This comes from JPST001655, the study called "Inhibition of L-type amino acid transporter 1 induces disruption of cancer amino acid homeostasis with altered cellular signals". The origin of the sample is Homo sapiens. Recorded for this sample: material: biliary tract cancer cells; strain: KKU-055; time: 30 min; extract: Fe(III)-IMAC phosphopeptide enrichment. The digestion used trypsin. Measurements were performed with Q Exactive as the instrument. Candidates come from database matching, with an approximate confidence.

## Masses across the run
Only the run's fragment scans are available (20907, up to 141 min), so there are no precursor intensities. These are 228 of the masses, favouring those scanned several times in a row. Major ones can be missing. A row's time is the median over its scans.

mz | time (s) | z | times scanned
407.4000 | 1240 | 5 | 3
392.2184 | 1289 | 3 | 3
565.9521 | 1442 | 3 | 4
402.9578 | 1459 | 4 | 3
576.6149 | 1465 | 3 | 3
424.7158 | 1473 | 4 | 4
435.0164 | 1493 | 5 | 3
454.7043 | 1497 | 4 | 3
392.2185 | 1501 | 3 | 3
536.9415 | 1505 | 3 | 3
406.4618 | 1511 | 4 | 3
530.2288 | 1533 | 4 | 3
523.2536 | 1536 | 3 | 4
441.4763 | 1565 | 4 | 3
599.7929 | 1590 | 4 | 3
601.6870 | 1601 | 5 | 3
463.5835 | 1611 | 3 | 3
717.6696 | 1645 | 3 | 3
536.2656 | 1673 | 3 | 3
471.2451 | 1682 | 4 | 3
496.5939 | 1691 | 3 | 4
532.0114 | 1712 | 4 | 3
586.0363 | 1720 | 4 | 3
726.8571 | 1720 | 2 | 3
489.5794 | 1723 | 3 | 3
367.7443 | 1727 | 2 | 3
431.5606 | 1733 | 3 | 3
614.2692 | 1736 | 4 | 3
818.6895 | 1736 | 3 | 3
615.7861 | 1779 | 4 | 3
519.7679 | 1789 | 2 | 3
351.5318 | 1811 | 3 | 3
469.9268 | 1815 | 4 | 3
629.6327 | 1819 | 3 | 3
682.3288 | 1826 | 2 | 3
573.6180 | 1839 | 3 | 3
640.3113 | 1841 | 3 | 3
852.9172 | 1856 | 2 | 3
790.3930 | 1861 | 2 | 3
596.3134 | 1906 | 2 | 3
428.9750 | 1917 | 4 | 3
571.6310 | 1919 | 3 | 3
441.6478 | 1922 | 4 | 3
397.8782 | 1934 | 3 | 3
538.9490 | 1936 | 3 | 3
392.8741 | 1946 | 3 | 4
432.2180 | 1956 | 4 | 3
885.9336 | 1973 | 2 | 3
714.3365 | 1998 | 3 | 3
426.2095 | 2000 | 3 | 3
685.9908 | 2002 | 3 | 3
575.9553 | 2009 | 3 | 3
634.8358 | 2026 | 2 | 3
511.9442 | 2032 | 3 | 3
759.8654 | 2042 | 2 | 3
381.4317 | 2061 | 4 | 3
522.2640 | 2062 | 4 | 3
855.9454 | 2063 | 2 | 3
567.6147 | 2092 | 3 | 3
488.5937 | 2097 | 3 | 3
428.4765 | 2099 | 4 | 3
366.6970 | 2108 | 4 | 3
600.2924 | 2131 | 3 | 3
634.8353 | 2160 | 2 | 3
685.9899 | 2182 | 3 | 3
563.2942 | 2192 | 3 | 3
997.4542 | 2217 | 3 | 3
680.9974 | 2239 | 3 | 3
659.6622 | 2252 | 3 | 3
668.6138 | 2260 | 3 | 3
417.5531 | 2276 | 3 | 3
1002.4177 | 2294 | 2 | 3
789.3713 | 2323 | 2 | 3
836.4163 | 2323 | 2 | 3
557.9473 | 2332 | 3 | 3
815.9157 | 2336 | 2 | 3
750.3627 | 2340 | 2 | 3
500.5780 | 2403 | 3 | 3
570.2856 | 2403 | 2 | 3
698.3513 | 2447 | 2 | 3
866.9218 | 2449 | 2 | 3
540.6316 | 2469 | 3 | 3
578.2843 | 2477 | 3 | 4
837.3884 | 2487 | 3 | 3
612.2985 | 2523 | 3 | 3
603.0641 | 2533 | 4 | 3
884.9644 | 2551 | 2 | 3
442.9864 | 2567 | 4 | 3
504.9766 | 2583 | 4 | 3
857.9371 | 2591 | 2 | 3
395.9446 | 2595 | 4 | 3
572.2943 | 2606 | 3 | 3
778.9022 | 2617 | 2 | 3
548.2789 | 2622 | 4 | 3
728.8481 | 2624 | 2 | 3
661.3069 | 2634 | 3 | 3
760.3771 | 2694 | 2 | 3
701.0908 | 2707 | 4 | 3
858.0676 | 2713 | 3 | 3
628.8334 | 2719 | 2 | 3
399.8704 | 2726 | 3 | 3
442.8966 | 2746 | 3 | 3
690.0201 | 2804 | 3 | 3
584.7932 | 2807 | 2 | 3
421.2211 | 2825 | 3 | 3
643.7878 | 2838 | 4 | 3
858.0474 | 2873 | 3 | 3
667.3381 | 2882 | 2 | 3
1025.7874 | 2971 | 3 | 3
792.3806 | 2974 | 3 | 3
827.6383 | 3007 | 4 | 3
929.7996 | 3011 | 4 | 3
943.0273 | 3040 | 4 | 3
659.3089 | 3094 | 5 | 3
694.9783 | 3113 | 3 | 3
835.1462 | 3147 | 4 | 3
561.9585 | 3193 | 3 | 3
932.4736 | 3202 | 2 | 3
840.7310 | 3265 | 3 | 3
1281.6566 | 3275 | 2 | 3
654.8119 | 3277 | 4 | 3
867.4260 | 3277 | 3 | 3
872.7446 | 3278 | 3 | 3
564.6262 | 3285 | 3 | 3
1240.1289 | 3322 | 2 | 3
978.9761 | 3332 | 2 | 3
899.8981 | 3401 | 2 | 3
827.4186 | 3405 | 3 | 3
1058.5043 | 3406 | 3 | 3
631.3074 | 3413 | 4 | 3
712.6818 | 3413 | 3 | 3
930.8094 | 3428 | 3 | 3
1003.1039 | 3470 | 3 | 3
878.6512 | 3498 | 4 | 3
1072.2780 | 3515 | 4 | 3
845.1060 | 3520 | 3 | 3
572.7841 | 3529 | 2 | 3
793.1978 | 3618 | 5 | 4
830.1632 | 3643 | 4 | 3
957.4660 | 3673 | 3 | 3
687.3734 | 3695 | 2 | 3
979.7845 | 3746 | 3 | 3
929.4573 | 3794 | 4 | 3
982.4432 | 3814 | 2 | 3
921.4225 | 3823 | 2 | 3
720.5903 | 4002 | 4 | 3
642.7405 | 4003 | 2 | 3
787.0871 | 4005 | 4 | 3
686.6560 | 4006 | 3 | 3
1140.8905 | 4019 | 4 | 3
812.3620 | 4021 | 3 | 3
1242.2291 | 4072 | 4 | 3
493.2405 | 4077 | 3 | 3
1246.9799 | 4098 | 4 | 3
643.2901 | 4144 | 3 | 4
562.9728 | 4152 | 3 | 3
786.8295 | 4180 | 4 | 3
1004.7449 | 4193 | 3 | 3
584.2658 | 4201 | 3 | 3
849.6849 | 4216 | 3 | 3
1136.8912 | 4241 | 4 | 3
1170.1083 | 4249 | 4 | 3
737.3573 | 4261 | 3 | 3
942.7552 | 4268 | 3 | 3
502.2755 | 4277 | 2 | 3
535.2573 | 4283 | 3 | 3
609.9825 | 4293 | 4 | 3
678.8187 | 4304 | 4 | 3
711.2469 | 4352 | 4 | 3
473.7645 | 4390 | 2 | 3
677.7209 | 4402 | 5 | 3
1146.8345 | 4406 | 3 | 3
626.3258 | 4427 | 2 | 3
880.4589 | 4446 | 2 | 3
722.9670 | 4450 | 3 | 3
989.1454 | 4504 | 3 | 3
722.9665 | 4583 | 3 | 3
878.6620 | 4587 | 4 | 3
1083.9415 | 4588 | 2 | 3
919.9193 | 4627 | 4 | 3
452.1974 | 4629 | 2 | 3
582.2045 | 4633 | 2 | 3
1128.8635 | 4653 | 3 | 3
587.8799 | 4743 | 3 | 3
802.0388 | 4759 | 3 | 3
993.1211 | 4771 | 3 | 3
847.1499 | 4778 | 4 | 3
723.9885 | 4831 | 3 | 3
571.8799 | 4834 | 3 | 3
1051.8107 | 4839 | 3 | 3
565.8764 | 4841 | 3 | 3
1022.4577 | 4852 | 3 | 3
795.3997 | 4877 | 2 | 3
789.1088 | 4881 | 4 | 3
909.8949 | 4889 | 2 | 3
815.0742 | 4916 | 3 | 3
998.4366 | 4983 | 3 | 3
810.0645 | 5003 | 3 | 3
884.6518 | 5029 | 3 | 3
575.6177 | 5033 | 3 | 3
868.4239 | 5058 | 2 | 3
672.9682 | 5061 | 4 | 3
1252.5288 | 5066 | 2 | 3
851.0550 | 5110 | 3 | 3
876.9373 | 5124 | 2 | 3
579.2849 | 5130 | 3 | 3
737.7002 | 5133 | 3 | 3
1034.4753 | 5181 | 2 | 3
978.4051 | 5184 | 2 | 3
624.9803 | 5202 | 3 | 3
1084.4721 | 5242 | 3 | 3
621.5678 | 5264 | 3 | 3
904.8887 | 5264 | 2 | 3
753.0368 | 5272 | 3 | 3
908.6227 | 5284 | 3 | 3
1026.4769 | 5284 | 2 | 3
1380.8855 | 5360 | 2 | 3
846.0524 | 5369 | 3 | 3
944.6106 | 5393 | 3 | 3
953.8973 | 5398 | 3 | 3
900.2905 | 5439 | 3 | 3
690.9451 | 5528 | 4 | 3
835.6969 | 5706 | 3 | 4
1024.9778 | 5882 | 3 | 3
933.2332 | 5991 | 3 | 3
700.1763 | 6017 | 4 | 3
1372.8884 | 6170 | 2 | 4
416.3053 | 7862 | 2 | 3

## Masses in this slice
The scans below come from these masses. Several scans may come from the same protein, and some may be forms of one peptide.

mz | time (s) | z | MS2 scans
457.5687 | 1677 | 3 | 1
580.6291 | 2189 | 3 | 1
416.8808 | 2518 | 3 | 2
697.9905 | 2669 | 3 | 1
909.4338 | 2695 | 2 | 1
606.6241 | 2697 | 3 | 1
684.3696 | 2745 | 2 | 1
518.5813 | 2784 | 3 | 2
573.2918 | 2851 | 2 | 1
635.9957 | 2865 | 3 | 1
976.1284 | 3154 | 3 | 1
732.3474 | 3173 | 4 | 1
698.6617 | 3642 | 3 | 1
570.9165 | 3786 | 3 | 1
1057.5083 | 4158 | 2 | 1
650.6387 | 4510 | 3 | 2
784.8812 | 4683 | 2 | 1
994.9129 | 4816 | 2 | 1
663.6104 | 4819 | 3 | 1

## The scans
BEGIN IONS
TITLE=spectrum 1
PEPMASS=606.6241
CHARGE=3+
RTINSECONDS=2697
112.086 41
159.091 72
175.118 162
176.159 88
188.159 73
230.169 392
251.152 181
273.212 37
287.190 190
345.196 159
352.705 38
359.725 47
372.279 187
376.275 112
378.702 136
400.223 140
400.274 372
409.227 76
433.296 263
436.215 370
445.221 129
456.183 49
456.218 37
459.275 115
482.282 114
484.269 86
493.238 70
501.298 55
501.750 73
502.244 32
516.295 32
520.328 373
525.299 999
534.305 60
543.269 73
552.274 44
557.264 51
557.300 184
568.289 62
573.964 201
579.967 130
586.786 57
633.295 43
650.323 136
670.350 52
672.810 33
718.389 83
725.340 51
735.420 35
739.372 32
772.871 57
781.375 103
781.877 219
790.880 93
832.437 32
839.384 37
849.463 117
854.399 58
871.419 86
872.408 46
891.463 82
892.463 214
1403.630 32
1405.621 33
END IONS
Potential peptides:
1. (+229.16)-DRWS(+79.97)DNQSSGK(+229.16) | 99%
Marked peaks: immonium R-NH3 = 112.09, immonium W = 159.09, cleaved tag = 230.17, b2²⁺ = 251.15, b1 = 345.20, y1 = 376.28, b4-H3PO4²⁺ = 378.70, y2 = 433.30, b5-H3PO4²⁺ = 436.22, b2-NH3 = 484.27, b6-H3PO4²⁺ = 493.24, b2 = 501.30, y3 = 520.33, b7-H3PO4²⁺ = 557.26, p-H3PO4³⁺ = 573.96, b3-NH3 = 670.35, b10-H3PO4²⁺ = 672.81, y5-NH3 = 718.39, y5 = 735.42, y6-NH3 = 832.44, y6 = 849.46, b5-H3PO4 = 871.42

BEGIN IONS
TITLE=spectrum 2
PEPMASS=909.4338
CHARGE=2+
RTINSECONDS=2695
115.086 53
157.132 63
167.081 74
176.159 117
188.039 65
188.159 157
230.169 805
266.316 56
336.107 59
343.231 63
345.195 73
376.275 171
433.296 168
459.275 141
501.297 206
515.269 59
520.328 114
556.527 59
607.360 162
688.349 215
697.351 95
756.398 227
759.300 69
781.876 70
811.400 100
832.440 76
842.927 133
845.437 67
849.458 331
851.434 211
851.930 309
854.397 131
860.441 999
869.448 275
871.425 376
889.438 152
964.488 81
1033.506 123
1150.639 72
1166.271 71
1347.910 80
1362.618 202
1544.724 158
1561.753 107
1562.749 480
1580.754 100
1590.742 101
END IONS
The same neutral mass as scan 1, at another charge and at about the same time. Recurring here: scan 1's b1, b2, y1, y2, y3 and y6.
Potential peptides:
1. (+229.16)-DRWS(+79.97)DNQSSGK(+229.16) | 99%
Marked peaks: cleaved tag = 230.17, b1 = 345.20, y1 = 376.28, y2 = 433.30, b2 = 501.30, y3 = 520.33, y4 = 607.36, y10-H3PO4²⁺ = 688.35, b4-H3PO4 = 756.40, y6-NH3 = 832.44, y6 = 849.46, p-H3PO4²⁺ = 860.44, b5-H3PO4 = 871.43, y7 = 964.49, y8-H3PO4 = 1033.51

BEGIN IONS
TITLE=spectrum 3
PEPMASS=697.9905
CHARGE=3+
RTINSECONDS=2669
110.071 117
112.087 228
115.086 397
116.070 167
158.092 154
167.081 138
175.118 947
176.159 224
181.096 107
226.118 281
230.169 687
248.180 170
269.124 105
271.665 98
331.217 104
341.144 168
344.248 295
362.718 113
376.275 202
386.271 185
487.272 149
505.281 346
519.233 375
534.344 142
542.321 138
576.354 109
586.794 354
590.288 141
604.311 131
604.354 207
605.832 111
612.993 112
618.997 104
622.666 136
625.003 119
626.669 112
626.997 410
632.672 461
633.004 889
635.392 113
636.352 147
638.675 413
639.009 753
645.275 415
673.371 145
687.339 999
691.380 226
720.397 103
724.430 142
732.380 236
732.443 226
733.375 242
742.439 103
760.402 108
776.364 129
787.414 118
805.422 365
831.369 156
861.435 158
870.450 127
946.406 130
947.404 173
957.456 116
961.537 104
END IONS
Potential peptides:
1. (+229.16)-RSS(+79.97)LS(+79.97)PTMRPGTGAER | 30%
2. (+229.16)-RS(+79.97)SLS(+79.97)PTMRPGTGAER | 20%
3. (+229.16)-RSS(+79.97)LSPT(+79.97)MRPGTGAER | 20%
4. (+229.16)-RS(+79.97)SLSPT(+79.97)MRPGTGAER | 10%
5. another sequence or form | 20%
The peaks do not settle the modification site.
Marked peaks (first sequence): immonium R-NH3 = 112.09, y1-NH3 = 158.09, y1 = 175.12, cleaved tag = 230.17, b3-H3PO4²⁺ = 271.67, b1 = 386.27, b3-H3PO4 = 542.32, y11²⁺ = 586.79, y6 = 590.29, y7 = 687.34, y9-NH3 = 957.46

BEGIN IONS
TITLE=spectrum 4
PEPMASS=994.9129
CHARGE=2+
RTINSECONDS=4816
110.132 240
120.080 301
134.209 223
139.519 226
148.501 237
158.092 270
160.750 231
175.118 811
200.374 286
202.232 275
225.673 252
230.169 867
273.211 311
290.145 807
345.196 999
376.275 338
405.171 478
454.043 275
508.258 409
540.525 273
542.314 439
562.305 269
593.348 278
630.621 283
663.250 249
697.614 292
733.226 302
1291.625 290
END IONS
Potential peptides:
1. (+229.16)-DYLS(+79.97)SSFLC(+57.02)SDDDR | 35%
2. (+229.16)-DYLSS(+79.97)SFLC(+57.02)SDDDR | 25%
3. (+229.16)-DYLSSS(+79.97)FLC(+57.02)SDDDR | 15%
4. (+229.16)-DYLSSSFLC(+57.02)S(+79.97)DDDR | 10%
The peaks do not settle the modification site.
Marked peaks (first sequence): immonium F = 120.08, y1-NH3 = 158.09, y1 = 175.12, cleaved tag = 230.17, y2 = 290.15, b1 = 345.20, y3 = 405.17, b2 = 508.26, a3 = 593.35

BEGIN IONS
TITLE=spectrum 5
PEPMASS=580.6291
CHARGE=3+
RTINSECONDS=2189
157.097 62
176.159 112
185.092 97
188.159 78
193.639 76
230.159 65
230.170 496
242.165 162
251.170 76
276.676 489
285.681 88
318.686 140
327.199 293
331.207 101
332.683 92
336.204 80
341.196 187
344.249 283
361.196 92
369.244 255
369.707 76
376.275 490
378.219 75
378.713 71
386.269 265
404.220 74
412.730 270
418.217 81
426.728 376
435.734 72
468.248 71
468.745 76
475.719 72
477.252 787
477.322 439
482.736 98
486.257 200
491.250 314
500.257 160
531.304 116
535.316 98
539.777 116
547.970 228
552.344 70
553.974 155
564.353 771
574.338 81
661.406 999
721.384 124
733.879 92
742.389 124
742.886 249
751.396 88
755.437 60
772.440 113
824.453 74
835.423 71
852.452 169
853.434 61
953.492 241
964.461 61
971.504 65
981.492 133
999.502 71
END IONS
Potential peptides:
1. (+229.16)-RPS(+79.97)EGNEPSTK(+229.16) | 99%
Marked peaks: internal-PS-CO = 157.10, internal-PS = 185.09, b1²⁺ = 193.64, y2-H2O²⁺ = 230.16, cleaved tag = 230.17, b2²⁺ = 242.17, b3-H3PO4²⁺ = 276.68, y4²⁺ = 331.21, b4-H3PO4²⁺ = 341.20, b5-H3PO4²⁺ = 369.71, y1 = 376.28, b1 = 386.27, b6-H3PO4²⁺ = 426.73, b6²⁺ = 475.72, y2 = 477.32, b7-H3PO4²⁺ = 491.25, b8-H3PO4²⁺ = 539.78, p-H3PO4³⁺ = 547.97, b3-H3PO4 = 552.34, y3 = 564.35, y4 = 661.41, y5-H2O = 772.44, b6-H3PO4 = 852.45, b7-H3PO4 = 981.49

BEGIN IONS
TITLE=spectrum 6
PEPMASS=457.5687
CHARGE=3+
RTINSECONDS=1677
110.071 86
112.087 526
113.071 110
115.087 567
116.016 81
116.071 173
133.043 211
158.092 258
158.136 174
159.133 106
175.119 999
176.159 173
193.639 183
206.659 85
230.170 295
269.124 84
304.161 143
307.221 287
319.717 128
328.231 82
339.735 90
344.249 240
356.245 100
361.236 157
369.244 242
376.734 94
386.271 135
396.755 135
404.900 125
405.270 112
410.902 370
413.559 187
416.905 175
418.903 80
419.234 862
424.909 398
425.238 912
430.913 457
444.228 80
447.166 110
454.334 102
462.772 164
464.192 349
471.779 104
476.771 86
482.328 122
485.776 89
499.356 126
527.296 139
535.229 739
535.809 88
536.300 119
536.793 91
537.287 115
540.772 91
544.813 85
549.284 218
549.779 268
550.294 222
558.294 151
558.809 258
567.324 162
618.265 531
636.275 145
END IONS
Potential peptides:
1. (+229.16)-RLRT(+79.97)AC(+57.02)ER | 99%
Marked peaks: immonium R-NH3 = 112.09, immonium C(cam) = 133.04, y1-NH3 = 158.09, y1 = 175.12, b1²⁺ = 193.64, cleaved tag = 230.17, y2 = 304.16, b3-NH3²⁺ = 319.72, b3²⁺ = 328.23, b1 = 386.27, b5-H3PO4²⁺ = 405.27, p-H3PO4³⁺ = 424.91, y7-H3PO4²⁺ = 444.23, y3-NH3 = 447.17, y3 = 464.19, b2-NH3 = 482.33, b2 = 499.36, y4 = 535.23, y5-H3PO4 = 618.27

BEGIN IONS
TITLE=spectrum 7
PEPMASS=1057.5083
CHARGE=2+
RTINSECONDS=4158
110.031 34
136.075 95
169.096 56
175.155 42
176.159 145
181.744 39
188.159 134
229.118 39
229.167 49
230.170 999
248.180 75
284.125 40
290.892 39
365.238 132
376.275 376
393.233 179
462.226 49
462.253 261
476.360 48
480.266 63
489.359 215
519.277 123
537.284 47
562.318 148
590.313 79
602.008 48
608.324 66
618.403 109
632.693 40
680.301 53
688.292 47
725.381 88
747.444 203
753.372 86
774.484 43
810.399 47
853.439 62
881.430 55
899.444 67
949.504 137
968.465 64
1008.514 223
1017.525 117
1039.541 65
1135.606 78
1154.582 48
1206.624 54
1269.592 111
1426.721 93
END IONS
Potential peptides:
1. (+229.16)-YS(+79.97)GAYGASVSDEELK(+229.16) | 99%
Marked peaks: immonium Y = 136.08, cleaved tag = 230.17, a1 = 365.24, y1 = 376.28, b1 = 393.23, b2-H3PO4 = 462.25, y2 = 489.36, b3-H3PO4 = 519.28, b4-H3PO4 = 590.31, y3 = 618.40, b4 = 688.29, y4 = 747.44, b5-H3PO4 = 753.37, b6-H3PO4 = 810.40, b7-H3PO4 = 881.43, y6 = 949.50, b8-H3PO4 = 968.47, p-H3PO4²⁺ = 1008.51, y8 = 1135.61, b10-H3PO4 = 1154.58, b11-H3PO4 = 1269.59, y11 = 1426.72

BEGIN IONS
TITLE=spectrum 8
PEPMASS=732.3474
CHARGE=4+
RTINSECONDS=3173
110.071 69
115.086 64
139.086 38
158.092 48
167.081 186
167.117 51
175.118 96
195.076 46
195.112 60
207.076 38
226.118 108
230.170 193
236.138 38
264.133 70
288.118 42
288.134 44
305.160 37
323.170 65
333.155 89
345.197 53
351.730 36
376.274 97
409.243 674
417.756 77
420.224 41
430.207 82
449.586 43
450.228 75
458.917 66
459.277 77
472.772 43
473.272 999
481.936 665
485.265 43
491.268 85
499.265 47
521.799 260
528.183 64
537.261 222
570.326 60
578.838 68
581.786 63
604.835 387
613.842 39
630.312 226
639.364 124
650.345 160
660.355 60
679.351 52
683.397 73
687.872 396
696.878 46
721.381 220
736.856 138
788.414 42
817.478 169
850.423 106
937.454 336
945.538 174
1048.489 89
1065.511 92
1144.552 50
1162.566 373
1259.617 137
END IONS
Potential peptides:
1. (+229.16)-DK(+229.16)DQPPS(+79.97)PS(+79.97)PPPQSEALSSTSR | 99%
Marked peaks: y1-NH3 = 158.09, internal-PP-CO = 167.12, y1 = 175.12, internal-PP = 195.11, internal-QP = 226.12, cleaved tag = 230.17, internal-SEA = 288.12, internal-QPP = 323.17, b1 = 345.20, b2²⁺ = 351.73, b3²⁺ = 409.24, internal-PPPQ = 420.22, y4 = 450.23, b4²⁺ = 473.27, b5²⁺ = 521.80, y5 = 537.26, b6²⁺ = 570.33, y11²⁺ = 581.79, b7-H3PO4²⁺ = 604.84, y12²⁺ = 630.31, y6 = 650.35, y7 = 721.38, b9-H3PO4²⁺ = 736.86, b3 = 817.48, y8 = 850.42, y9 = 937.45, b4 = 945.54, y10-NH3 = 1048.49, y10 = 1065.51, y11-H2O = 1144.55, y11 = 1162.57, y12 = 1259.62

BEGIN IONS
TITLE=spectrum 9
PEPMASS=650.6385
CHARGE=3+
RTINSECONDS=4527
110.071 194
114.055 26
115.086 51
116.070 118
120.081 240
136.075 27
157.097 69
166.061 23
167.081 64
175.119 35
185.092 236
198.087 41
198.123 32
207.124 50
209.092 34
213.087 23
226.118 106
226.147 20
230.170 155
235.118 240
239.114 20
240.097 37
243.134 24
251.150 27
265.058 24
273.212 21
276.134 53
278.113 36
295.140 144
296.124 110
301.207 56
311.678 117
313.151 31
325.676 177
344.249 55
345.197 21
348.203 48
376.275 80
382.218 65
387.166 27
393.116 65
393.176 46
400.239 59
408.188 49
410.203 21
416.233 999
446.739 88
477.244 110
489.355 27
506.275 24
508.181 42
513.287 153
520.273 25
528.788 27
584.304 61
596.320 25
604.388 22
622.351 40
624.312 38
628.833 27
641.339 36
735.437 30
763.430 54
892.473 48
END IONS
Potential peptides:
1. (+229.16)-ADPHLEFQQFPQS(+79.97)P | 99%
Marked peaks: immonium H = 110.07, y1 = 116.07, immonium F = 120.08, y2-H3PO4 = 185.09, internal-PQ-CO = 198.12, internal-PH-CO = 207.12, internal-DP = 213.09, internal-PQ = 226.12, cleaved tag = 230.17, internal-PH = 235.12, internal-LE = 243.13, internal-HL = 251.15, y2-H2O = 265.06, a1 = 273.21, internal-FQ = 276.13, b1 = 301.21, y3-H3PO4 = 313.15, b4²⁺ = 325.68, internal-PHL = 348.20, b5²⁺ = 382.22, y3-H2O = 393.12, y4-H3PO4 = 410.20, b2 = 416.23, b6²⁺ = 446.74, internal-PHLE = 477.24, y4 = 508.18, b3 = 513.29, b7²⁺ = 520.27, b8²⁺ = 584.30, internal-PHLEF = 624.31, a5 = 735.44, b5 = 763.43, b6 = 892.47

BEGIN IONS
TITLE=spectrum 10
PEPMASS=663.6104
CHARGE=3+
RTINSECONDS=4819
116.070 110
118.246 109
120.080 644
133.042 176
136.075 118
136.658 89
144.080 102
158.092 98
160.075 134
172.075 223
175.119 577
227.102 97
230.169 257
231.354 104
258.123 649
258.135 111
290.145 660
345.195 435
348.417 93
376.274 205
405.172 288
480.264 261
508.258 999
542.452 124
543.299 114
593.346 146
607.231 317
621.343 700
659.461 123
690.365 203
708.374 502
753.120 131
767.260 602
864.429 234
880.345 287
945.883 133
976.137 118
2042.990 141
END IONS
Potential peptides:
1. (+229.16)-DYLSSS(+79.97)FLC(+57.02)SDDDR | 65%
2. (+229.16)-DYLSS(+79.97)SFLC(+57.02)SDDDR | 30%
The peaks do not settle the modification site.
Marked peaks (first sequence): immonium F = 120.08, immonium C(cam) = 133.04, immonium Y = 136.08, y1-NH3 = 158.09, y1 = 175.12, cleaved tag = 230.17, y2 = 290.15, b1 = 345.20, y3 = 405.17, a2 = 480.26, b2 = 508.26, a3 = 593.35, y5 = 607.23, b3 = 621.34, b4-H2O = 690.37, b4 = 708.37, y6 = 767.26, b6-H3PO4 = 864.43, y7 = 880.35

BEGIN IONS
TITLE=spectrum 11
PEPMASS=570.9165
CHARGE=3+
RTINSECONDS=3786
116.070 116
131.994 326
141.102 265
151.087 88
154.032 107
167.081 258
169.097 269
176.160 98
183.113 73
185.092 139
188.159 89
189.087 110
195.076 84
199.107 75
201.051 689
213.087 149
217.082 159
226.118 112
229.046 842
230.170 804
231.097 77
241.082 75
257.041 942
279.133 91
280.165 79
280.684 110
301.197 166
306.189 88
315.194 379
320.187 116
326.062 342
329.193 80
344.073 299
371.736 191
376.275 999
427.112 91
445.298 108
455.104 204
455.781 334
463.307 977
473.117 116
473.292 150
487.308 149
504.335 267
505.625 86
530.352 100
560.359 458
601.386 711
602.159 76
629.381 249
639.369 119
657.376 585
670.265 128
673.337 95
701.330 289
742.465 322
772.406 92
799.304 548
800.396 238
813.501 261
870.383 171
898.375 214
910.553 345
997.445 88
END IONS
Potential peptides: no confident match

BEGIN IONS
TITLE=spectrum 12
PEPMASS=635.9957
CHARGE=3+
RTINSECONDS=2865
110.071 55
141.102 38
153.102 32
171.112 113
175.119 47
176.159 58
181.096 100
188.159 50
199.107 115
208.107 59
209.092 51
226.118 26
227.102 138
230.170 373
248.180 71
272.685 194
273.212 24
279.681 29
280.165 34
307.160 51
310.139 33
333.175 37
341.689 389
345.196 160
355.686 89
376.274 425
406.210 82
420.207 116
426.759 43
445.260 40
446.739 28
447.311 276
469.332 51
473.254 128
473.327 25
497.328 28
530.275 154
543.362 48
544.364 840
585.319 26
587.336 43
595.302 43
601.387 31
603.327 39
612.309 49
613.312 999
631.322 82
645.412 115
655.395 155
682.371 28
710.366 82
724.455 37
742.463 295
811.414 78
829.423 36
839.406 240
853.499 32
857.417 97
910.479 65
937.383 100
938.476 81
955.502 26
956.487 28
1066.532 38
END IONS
Potential peptides:
1. (+229.16)-DQGT(+79.97)PEVQPTPAK(+229.16) | 99%
Marked peaks: internal-PT-CO = 171.11, internal-PT-H2O = 181.10, internal-PT = 199.11, internal-PE-H2O = 209.09, internal-QP = 226.12, internal-PE = 227.10, cleaved tag = 230.17, y3²⁺ = 272.69, b1 = 345.20, y1 = 376.27, y6-H2O²⁺ = 426.76, a2 = 445.26, y2 = 447.31, b2 = 473.25, b3 = 530.28, y3 = 544.36, b4-H3PO4 = 613.31, y4 = 645.41, b5-H3PO4 = 710.37, y5-H2O = 724.46, y5 = 742.46, b6-H3PO4 = 839.41, y6-NH3 = 853.50, b6 = 937.38, b7-H3PO4 = 938.48, b8-H3PO4 = 1066.53

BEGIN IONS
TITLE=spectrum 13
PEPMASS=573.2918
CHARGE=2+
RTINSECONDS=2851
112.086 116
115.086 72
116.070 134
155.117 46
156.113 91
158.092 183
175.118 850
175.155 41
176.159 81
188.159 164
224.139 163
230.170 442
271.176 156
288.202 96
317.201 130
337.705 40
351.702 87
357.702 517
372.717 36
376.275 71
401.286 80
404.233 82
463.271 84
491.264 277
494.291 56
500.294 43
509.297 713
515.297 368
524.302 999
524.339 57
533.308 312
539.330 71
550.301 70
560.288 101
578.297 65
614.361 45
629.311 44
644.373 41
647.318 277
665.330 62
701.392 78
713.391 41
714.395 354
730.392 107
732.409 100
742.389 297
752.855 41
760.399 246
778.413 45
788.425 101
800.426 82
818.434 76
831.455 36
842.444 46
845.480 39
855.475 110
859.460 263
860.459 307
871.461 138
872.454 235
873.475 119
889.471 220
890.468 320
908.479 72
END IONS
Potential peptides:
1. (+229.16)-SSSSS(+79.97)LLR | 90%
2. (+229.16)-SSSS(+79.97)SLLR | 10%
The peaks do not settle the modification site.
Marked peaks (first sequence): immonium R-NH3 = 112.09, y1-NH3 = 158.09, y1 = 175.12, cleaved tag = 230.17, y2-NH3 = 271.18, y2 = 288.20, b1 = 317.20, y3 = 401.29, b2 = 404.23, a3 = 463.27, b3 = 491.26, p-H3PO4²⁺ = 524.30, a4 = 550.30, b4-H2O = 560.29, b4 = 578.30, y6-H3PO4 = 644.37, b5-H3PO4 = 647.32, b6-H3PO4 = 760.40

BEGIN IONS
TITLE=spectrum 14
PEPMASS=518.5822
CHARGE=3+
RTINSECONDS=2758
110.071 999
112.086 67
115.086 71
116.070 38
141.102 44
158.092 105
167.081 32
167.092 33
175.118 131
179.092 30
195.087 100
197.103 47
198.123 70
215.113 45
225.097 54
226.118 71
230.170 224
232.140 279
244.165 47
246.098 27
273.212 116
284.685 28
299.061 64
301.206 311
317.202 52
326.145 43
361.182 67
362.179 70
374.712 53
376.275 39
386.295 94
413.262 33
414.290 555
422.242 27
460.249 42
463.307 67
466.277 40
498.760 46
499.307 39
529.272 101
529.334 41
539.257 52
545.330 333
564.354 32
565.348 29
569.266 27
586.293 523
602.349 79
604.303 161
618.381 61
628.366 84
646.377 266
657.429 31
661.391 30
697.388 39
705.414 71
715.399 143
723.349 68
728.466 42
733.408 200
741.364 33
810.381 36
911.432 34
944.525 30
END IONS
Potential peptides:
1. (+229.16)-ALMTSHGS(+79.97)VEGR | 99%
Marked peaks: immonium H = 110.07, immonium R-NH3 = 112.09, y1-NH3 = 158.09, internal-HG-CO = 167.09, y1 = 175.12, internal-HG = 195.09, internal-SH-CO = 197.10, y2-NH3 = 215.11, internal-SH = 225.10, cleaved tag = 230.17, y2 = 232.14, a1 = 273.21, b1 = 301.21, internal-TSH = 326.15, y3 = 361.18, y7-H3PO4²⁺ = 362.18, a2 = 386.30, b2 = 414.29, y4 = 460.25, b8-H3PO4²⁺ = 498.76, y5-H3PO4 = 529.27, b3 = 545.33, y6-H3PO4 = 586.29, a4 = 618.38, b4-H2O = 628.37, b4 = 646.38, a5 = 705.41, b5-H2O = 715.40, y7-H3PO4 = 723.35, b5 = 733.41, y8-H3PO4 = 810.38, y9-H3PO4 = 911.43

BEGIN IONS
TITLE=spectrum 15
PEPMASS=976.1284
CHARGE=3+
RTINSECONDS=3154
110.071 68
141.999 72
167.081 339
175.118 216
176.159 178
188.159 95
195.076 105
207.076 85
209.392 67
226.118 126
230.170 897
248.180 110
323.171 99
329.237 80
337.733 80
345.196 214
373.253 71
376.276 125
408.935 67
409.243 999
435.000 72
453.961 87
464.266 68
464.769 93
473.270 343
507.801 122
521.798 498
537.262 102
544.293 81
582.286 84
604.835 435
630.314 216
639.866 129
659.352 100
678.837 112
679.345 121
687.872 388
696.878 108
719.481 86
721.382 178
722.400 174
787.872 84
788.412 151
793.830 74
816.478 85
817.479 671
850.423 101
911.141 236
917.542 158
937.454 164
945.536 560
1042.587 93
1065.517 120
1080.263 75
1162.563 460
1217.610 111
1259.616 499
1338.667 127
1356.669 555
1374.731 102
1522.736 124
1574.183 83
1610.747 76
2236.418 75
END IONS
The same neutral mass as scan 8, in a different charge state and at about the same time. The peaks in common include that scan's y5, y7, y8, y9, y10, y11, y12 and y12²⁺.
Potential peptides:
1. (+229.16)-DK(+229.16)DQPPS(+79.97)PS(+79.97)PPPQSEALSSTSR | 99%
Marked peaks: y1 = 175.12, internal-QP = 226.12, cleaved tag = 230.17, internal-QPP = 323.17, b1 = 345.20, b3²⁺ = 409.24, b4-H2O²⁺ = 464.27, b4²⁺ = 473.27, b5²⁺ = 521.80, y5 = 537.26, b7-H3PO4²⁺ = 604.84, y12²⁺ = 630.31, y13²⁺ = 678.84, y7 = 721.38, b3 = 817.48, y8 = 850.42, a4 = 917.54, y9 = 937.45, b4 = 945.54, b5 = 1042.59, y10 = 1065.52, y11 = 1162.56, y12 = 1259.62, y13-H2O = 1338.67, y13 = 1356.67, y15-H3PO4 = 1522.74

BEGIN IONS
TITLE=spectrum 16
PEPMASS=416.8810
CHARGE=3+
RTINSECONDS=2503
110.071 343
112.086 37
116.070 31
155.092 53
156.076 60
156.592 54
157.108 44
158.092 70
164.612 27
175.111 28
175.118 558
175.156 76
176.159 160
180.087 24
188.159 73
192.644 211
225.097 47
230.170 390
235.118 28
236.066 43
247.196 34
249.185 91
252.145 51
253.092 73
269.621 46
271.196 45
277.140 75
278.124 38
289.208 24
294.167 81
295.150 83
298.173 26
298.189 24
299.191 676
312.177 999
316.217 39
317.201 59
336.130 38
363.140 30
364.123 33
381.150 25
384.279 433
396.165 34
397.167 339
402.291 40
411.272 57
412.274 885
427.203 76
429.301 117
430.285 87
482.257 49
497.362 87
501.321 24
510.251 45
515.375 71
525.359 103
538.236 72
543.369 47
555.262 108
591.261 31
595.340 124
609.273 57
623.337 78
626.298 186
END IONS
Potential peptides:
1. (+229.16)-S(+79.97)LIAQDHR | 99%
Marked peaks: immonium H = 110.07, immonium R-NH3 = 112.09, y2²⁺ = 156.59, y1-H2O = 157.11, y1-NH3 = 158.09, y1 = 175.12, internal-DH-CO = 225.10, cleaved tag = 230.17, internal-DH = 253.09, y4-NH3²⁺ = 269.62, y2-H2O = 294.17, y2-NH3 = 295.15, y2 = 312.18, internal-QDH = 381.15, b1 = 397.17, b2-H3PO4 = 412.27, y3 = 427.20, a2 = 482.26, b2 = 510.25, b3-H3PO4 = 525.36, y4-NH3 = 538.24, y4 = 555.26, a3 = 595.34, y5-NH3 = 609.27, b3 = 623.34, y5 = 626.30

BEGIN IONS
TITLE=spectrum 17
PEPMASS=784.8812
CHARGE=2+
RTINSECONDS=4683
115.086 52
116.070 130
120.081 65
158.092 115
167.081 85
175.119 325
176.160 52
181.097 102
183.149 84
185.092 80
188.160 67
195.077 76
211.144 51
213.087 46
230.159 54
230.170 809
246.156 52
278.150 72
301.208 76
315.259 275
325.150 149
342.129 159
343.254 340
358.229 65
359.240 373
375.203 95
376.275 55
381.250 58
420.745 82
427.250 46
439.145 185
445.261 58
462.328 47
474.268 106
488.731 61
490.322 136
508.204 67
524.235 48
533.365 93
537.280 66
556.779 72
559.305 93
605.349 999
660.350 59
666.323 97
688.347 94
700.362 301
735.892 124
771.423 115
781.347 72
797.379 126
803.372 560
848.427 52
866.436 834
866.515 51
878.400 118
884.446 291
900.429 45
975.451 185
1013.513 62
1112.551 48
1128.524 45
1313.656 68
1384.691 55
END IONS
Potential peptides:
1. (+229.16)-IFDPS(+79.97)PEDIAR | 99%
Marked peaks: immonium F = 120.08, y1-NH3 = 158.09, y1 = 175.12, internal-DP-CO = 185.09, internal-DP = 213.09, cleaved tag = 230.17, y2 = 246.16, a1 = 315.26, internal-PED = 342.13, b1 = 343.25, y3 = 359.24, a2 = 462.33, y4 = 474.27, b2 = 490.32, b3 = 605.35, y6 = 700.36, p-H3PO4²⁺ = 735.89, b5-H3PO4 = 771.42, y8-H3PO4 = 866.44, b8-H3PO4 = 1112.55, y10-H3PO4 = 1128.52

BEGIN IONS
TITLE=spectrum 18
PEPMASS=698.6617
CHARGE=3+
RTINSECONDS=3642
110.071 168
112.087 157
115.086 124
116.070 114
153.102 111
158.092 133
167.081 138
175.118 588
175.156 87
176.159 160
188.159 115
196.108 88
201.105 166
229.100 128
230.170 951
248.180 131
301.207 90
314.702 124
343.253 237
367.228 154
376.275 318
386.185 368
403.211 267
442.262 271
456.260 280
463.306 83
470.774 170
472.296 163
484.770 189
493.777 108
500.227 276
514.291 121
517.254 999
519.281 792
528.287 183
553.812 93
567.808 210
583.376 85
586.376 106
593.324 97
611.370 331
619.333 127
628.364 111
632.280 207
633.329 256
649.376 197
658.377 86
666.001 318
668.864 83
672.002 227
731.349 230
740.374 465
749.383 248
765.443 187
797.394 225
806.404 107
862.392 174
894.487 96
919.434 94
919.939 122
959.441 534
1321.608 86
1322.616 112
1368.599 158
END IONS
Potential peptides:
1. (+229.16)-IERPGEGS(+79.97)PMVDNPMR | 99%
Marked peaks: immonium R-NH3 = 112.09, y1-NH3 = 158.09, y1 = 175.12, internal-PM-CO = 201.11, internal-PM = 229.10, cleaved tag = 230.17, b3²⁺ = 314.70, b1 = 343.25, y3-NH3 = 386.19, y3 = 403.21, b6²⁺ = 456.26, b2 = 472.30, b7²⁺ = 484.77, y4-NH3 = 500.23, y4 = 517.25, b8-H3PO4²⁺ = 519.28, b9-H3PO4²⁺ = 567.81, b3-NH3 = 611.37, y5 = 632.28, b10-H3PO4²⁺ = 633.33, p-H3PO4³⁺ = 666.00, y6 = 731.35, b12-H3PO4²⁺ = 740.37, b5-NH3 = 765.44, b13-H3PO4²⁺ = 797.39, y7 = 862.39, b6-NH3 = 894.49, y8 = 959.44, y13-H3PO4 = 1368.60

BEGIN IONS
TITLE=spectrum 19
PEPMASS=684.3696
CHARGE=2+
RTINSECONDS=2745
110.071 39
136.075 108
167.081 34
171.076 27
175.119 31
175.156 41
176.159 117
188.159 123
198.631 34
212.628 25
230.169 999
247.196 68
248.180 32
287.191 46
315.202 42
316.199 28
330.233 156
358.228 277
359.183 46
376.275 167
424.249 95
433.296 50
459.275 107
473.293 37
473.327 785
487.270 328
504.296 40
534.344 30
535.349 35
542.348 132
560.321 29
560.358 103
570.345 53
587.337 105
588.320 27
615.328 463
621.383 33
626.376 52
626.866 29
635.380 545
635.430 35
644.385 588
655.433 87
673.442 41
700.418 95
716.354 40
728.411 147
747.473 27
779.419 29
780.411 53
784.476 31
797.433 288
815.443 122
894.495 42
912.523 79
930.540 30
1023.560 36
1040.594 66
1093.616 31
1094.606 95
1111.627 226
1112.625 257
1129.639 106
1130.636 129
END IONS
Potential peptides:
1. (+229.16)-QEQLS(+79.97)PK(+229.16) | 99%
Marked peaks: cleaved tag = 230.17, a1 = 330.23, b1 = 358.23, y1 = 376.28, a2 = 459.28, y2 = 473.33, b2 = 487.27, y3-H3PO4 = 542.35, a3 = 587.34, b3 = 615.33, p-H3PO4²⁺ = 635.38, y4-H3PO4 = 655.43, a4 = 700.42, b4 = 728.41, b5-H3PO4 = 797.43

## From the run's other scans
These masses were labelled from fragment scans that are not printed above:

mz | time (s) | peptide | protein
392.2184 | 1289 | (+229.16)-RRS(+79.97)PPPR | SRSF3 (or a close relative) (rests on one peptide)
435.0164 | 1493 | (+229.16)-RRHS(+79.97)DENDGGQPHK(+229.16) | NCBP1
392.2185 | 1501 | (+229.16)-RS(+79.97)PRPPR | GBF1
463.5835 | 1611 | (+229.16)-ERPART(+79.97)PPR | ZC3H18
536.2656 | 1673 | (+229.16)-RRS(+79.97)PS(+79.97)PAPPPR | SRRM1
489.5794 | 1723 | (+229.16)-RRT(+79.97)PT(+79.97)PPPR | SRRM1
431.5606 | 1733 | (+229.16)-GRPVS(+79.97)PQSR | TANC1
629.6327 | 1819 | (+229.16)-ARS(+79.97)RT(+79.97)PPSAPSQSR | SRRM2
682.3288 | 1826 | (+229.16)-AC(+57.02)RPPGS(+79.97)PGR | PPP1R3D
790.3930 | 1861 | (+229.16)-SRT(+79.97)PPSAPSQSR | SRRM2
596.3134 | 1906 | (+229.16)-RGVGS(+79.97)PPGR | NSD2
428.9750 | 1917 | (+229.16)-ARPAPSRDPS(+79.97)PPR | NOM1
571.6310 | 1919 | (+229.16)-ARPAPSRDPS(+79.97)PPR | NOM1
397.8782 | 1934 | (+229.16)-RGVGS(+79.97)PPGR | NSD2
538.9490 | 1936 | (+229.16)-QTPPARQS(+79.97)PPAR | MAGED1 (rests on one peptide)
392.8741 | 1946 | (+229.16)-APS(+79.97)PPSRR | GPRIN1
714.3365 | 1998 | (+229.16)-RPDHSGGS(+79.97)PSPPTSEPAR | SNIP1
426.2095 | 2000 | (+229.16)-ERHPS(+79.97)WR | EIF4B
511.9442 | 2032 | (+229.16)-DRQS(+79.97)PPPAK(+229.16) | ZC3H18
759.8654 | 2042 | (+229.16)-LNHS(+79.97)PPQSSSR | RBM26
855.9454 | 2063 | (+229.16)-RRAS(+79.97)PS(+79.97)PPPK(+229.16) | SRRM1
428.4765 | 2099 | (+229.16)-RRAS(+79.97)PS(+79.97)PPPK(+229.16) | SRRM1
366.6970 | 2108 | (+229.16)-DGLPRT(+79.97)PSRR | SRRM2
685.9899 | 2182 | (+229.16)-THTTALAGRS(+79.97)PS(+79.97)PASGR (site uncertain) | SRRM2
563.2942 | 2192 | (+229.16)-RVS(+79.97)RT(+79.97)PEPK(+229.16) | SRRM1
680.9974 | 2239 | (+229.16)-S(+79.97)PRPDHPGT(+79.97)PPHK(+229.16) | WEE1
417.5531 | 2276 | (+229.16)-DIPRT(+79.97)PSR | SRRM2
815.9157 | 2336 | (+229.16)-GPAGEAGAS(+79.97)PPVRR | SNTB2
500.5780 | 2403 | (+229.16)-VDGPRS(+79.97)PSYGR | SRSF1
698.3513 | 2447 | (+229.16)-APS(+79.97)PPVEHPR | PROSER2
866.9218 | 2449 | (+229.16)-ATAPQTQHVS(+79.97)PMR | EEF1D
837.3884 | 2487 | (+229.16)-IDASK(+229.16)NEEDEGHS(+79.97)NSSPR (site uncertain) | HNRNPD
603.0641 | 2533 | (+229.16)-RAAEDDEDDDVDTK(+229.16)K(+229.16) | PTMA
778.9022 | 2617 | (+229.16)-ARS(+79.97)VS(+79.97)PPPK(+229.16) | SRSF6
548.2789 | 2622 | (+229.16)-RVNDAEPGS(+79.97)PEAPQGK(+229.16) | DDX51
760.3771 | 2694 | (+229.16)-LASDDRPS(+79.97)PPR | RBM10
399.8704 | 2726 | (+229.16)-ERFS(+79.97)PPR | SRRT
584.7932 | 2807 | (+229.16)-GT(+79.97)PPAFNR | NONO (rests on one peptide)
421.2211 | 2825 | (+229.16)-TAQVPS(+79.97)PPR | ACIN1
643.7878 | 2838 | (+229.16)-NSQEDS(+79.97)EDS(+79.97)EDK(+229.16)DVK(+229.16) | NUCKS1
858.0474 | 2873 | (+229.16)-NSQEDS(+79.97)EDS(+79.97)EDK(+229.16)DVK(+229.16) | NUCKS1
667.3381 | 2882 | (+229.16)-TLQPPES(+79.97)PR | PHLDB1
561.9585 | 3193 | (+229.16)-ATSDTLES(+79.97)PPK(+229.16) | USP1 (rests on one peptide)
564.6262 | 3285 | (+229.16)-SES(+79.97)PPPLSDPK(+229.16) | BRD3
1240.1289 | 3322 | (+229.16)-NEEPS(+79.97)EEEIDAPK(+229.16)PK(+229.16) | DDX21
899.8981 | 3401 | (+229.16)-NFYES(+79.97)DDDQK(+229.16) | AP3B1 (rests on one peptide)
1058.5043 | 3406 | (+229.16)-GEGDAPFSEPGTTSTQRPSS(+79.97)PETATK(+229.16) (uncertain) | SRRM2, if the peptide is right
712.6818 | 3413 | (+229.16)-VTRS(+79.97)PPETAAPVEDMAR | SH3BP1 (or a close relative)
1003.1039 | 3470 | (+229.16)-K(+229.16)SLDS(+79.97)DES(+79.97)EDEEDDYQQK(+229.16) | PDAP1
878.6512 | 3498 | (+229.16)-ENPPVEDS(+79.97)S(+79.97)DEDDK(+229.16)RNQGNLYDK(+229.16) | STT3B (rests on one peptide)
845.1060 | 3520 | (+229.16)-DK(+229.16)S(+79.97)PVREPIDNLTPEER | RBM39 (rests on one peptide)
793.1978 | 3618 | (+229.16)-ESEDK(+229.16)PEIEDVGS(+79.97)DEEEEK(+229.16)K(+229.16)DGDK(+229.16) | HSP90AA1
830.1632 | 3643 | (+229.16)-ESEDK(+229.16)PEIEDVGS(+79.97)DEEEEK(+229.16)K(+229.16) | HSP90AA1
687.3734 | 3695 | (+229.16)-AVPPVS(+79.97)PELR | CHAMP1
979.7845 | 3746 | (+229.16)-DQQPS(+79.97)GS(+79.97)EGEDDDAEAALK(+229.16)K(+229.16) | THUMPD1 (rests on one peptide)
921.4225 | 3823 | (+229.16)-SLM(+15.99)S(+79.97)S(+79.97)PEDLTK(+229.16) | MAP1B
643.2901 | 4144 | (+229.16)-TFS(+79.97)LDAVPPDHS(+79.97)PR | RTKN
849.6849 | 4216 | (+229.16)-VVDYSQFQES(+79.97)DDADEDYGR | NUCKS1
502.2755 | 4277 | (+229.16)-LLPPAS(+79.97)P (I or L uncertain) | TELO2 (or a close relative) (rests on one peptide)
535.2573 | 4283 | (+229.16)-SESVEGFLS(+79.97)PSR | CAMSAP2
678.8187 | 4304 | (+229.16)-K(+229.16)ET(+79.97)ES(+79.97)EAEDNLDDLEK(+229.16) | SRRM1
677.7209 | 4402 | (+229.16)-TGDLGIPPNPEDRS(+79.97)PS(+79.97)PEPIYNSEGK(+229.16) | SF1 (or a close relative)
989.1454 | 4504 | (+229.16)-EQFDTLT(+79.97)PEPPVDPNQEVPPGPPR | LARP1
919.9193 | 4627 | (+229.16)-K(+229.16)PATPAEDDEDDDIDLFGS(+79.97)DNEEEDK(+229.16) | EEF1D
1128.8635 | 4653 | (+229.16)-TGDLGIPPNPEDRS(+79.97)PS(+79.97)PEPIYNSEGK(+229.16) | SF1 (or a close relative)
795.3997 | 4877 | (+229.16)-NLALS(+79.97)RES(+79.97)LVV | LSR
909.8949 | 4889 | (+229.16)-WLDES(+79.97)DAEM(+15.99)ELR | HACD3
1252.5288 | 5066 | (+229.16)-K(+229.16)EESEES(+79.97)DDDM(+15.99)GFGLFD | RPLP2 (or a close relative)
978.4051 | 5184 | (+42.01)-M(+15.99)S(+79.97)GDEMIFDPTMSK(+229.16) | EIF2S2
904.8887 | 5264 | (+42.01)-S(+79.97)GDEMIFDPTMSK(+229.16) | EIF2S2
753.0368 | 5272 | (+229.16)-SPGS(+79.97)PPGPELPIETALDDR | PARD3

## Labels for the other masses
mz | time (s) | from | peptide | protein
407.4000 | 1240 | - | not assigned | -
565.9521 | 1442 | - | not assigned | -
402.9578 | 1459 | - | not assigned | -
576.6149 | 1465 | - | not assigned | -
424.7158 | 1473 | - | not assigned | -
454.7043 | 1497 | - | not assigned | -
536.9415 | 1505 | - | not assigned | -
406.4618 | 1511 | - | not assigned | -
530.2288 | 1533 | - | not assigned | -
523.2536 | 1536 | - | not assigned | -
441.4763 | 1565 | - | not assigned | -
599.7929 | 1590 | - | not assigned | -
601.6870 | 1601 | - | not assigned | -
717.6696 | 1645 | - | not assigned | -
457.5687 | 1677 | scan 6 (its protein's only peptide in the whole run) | (+229.16)-RLRT(+79.97)AC(+57.02)ER | HSPA8 (or a close relative) (rests on one peptide)
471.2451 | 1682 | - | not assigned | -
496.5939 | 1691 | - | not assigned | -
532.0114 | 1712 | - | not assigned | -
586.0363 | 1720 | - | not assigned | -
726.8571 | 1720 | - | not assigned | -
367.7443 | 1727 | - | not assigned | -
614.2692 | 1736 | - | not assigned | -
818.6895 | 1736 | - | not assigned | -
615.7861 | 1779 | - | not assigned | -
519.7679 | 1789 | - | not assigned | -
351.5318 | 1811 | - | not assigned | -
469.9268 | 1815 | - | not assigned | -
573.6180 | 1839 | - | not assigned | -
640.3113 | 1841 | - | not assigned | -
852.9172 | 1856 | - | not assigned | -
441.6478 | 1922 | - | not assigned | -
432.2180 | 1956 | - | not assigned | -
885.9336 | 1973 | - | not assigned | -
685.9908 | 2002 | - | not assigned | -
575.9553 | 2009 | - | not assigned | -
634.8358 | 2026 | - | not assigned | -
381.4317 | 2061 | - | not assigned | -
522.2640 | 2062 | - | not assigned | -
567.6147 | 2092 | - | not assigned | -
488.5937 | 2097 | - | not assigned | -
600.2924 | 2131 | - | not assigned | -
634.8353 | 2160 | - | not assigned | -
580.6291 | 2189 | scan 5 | (+229.16)-RPS(+79.97)EGNEPSTK(+229.16) | TMEM237
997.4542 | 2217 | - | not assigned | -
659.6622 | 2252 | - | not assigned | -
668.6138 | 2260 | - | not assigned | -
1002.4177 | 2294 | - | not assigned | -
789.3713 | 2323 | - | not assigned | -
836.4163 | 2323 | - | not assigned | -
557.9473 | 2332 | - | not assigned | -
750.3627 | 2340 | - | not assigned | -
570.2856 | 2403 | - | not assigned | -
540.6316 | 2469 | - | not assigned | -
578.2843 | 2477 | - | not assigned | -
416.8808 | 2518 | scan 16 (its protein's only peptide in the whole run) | (+229.16)-S(+79.97)LIAQDHR | ARHGEF10 (rests on one peptide)
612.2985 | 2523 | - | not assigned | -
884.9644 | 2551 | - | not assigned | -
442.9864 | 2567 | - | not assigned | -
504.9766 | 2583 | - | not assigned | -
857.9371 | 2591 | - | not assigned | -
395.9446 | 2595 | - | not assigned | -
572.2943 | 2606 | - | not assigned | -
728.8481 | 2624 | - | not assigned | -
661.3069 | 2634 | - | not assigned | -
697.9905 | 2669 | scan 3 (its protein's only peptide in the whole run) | (+229.16)-RSS(+79.97)LS(+79.97)PTMRPGTGAER (site uncertain) | PRPF40A (or a close relative) (rests on one peptide)
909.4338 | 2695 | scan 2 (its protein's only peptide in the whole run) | (+229.16)-DRWS(+79.97)DNQSSGK(+229.16) | DROSHA (rests on one peptide)
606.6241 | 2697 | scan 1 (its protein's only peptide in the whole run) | (+229.16)-DRWS(+79.97)DNQSSGK(+229.16) | DROSHA (rests on one peptide)
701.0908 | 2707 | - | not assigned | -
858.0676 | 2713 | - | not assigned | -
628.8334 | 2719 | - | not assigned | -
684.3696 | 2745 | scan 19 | (+229.16)-QEQLS(+79.97)PK(+229.16) | NCOA3
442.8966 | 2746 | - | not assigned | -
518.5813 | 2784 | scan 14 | (+229.16)-ALMTSHGS(+79.97)VEGR | ECT2
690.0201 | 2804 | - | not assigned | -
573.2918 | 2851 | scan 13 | (+229.16)-SSSSS(+79.97)LLR (site uncertain) | TMEM237
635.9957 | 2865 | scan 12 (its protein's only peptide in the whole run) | (+229.16)-DQGT(+79.97)PEVQPTPAK(+229.16) | RECQL5 (rests on one peptide)
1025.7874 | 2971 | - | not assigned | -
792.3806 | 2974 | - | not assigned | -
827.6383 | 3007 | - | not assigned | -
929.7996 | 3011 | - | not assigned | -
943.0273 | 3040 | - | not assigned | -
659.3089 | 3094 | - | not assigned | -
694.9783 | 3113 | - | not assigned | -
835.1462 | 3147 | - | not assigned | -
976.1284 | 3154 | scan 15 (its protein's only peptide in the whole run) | (+229.16)-DK(+229.16)DQPPS(+79.97)PS(+79.97)PPPQSEALSSTSR | MON1B (rests on one peptide)
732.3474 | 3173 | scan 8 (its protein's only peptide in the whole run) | (+229.16)-DK(+229.16)DQPPS(+79.97)PS(+79.97)PPPQSEALSSTSR | MON1B (rests on one peptide)
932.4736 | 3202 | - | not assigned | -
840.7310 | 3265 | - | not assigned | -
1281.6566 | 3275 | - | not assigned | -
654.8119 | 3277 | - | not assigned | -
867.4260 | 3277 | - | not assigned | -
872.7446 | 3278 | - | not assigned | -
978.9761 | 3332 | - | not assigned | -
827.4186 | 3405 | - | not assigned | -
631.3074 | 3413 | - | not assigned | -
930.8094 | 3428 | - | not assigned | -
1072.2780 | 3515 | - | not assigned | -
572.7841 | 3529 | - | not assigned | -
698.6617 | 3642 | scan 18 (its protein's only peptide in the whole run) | (+229.16)-IERPGEGS(+79.97)PMVDNPMR | UHRF1 (rests on one peptide)
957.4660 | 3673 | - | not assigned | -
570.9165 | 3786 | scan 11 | not assigned | -
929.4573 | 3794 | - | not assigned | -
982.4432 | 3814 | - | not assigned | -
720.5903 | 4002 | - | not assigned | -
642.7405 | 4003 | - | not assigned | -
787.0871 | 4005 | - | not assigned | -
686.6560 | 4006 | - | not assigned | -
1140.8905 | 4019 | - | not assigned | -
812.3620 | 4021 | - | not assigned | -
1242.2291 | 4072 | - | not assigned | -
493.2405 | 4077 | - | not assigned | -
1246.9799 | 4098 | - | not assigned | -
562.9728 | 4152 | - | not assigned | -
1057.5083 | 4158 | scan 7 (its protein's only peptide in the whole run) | (+229.16)-YS(+79.97)GAYGASVSDEELK(+229.16) | CHCHD3 (rests on one peptide)
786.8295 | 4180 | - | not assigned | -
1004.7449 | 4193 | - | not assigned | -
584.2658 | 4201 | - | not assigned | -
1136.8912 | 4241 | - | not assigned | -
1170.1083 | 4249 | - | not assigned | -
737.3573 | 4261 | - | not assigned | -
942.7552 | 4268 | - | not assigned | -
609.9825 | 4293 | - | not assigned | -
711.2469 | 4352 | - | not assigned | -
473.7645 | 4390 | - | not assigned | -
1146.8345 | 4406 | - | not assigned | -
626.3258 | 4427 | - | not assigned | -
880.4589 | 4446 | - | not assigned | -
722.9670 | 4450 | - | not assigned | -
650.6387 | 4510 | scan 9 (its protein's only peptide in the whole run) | (+229.16)-ADPHLEFQQFPQS(+79.97)P | SLC46A1 (rests on one peptide)
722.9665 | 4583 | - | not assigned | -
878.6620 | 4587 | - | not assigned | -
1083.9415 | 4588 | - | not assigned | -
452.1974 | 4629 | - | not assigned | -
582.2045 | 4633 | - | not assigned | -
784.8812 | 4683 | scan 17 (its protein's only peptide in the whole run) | (+229.16)-IFDPS(+79.97)PEDIAR | GTPBP8 (rests on one peptide)
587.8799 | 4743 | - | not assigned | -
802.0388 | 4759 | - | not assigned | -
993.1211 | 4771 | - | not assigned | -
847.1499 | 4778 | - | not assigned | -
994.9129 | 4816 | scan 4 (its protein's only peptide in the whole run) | (+229.16)-DYLS(+79.97)SSFLC(+57.02)SDDDR (site uncertain) | MASTL (rests on one peptide)
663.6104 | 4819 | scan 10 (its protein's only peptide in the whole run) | (+229.16)-DYLSSS(+79.97)FLC(+57.02)SDDDR (site uncertain) | MASTL (rests on one peptide)
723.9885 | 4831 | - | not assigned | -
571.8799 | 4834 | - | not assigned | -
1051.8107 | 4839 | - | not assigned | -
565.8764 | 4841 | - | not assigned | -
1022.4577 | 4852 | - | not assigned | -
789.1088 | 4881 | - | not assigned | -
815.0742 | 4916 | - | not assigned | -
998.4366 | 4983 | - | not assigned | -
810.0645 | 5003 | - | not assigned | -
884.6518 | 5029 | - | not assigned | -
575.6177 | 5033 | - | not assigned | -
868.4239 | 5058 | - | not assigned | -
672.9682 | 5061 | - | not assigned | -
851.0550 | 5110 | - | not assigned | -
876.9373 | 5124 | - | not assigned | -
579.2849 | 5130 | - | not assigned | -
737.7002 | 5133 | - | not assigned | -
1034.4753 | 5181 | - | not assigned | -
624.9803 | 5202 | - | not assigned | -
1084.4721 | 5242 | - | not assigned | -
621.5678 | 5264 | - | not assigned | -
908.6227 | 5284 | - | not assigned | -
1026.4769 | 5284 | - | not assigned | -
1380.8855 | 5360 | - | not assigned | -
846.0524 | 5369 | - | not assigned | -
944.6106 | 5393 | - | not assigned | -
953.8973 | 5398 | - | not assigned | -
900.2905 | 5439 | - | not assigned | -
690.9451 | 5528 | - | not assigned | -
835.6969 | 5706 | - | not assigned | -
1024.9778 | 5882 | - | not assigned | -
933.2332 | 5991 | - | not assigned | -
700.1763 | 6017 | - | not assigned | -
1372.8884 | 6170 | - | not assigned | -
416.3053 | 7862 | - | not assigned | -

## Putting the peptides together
- Scans 5 and 13: 2 peptides of Transmembrane protein 237 (TMEM237, Q96Q45). These scans cover residues 60-70 and 102-109 of its 408 residues.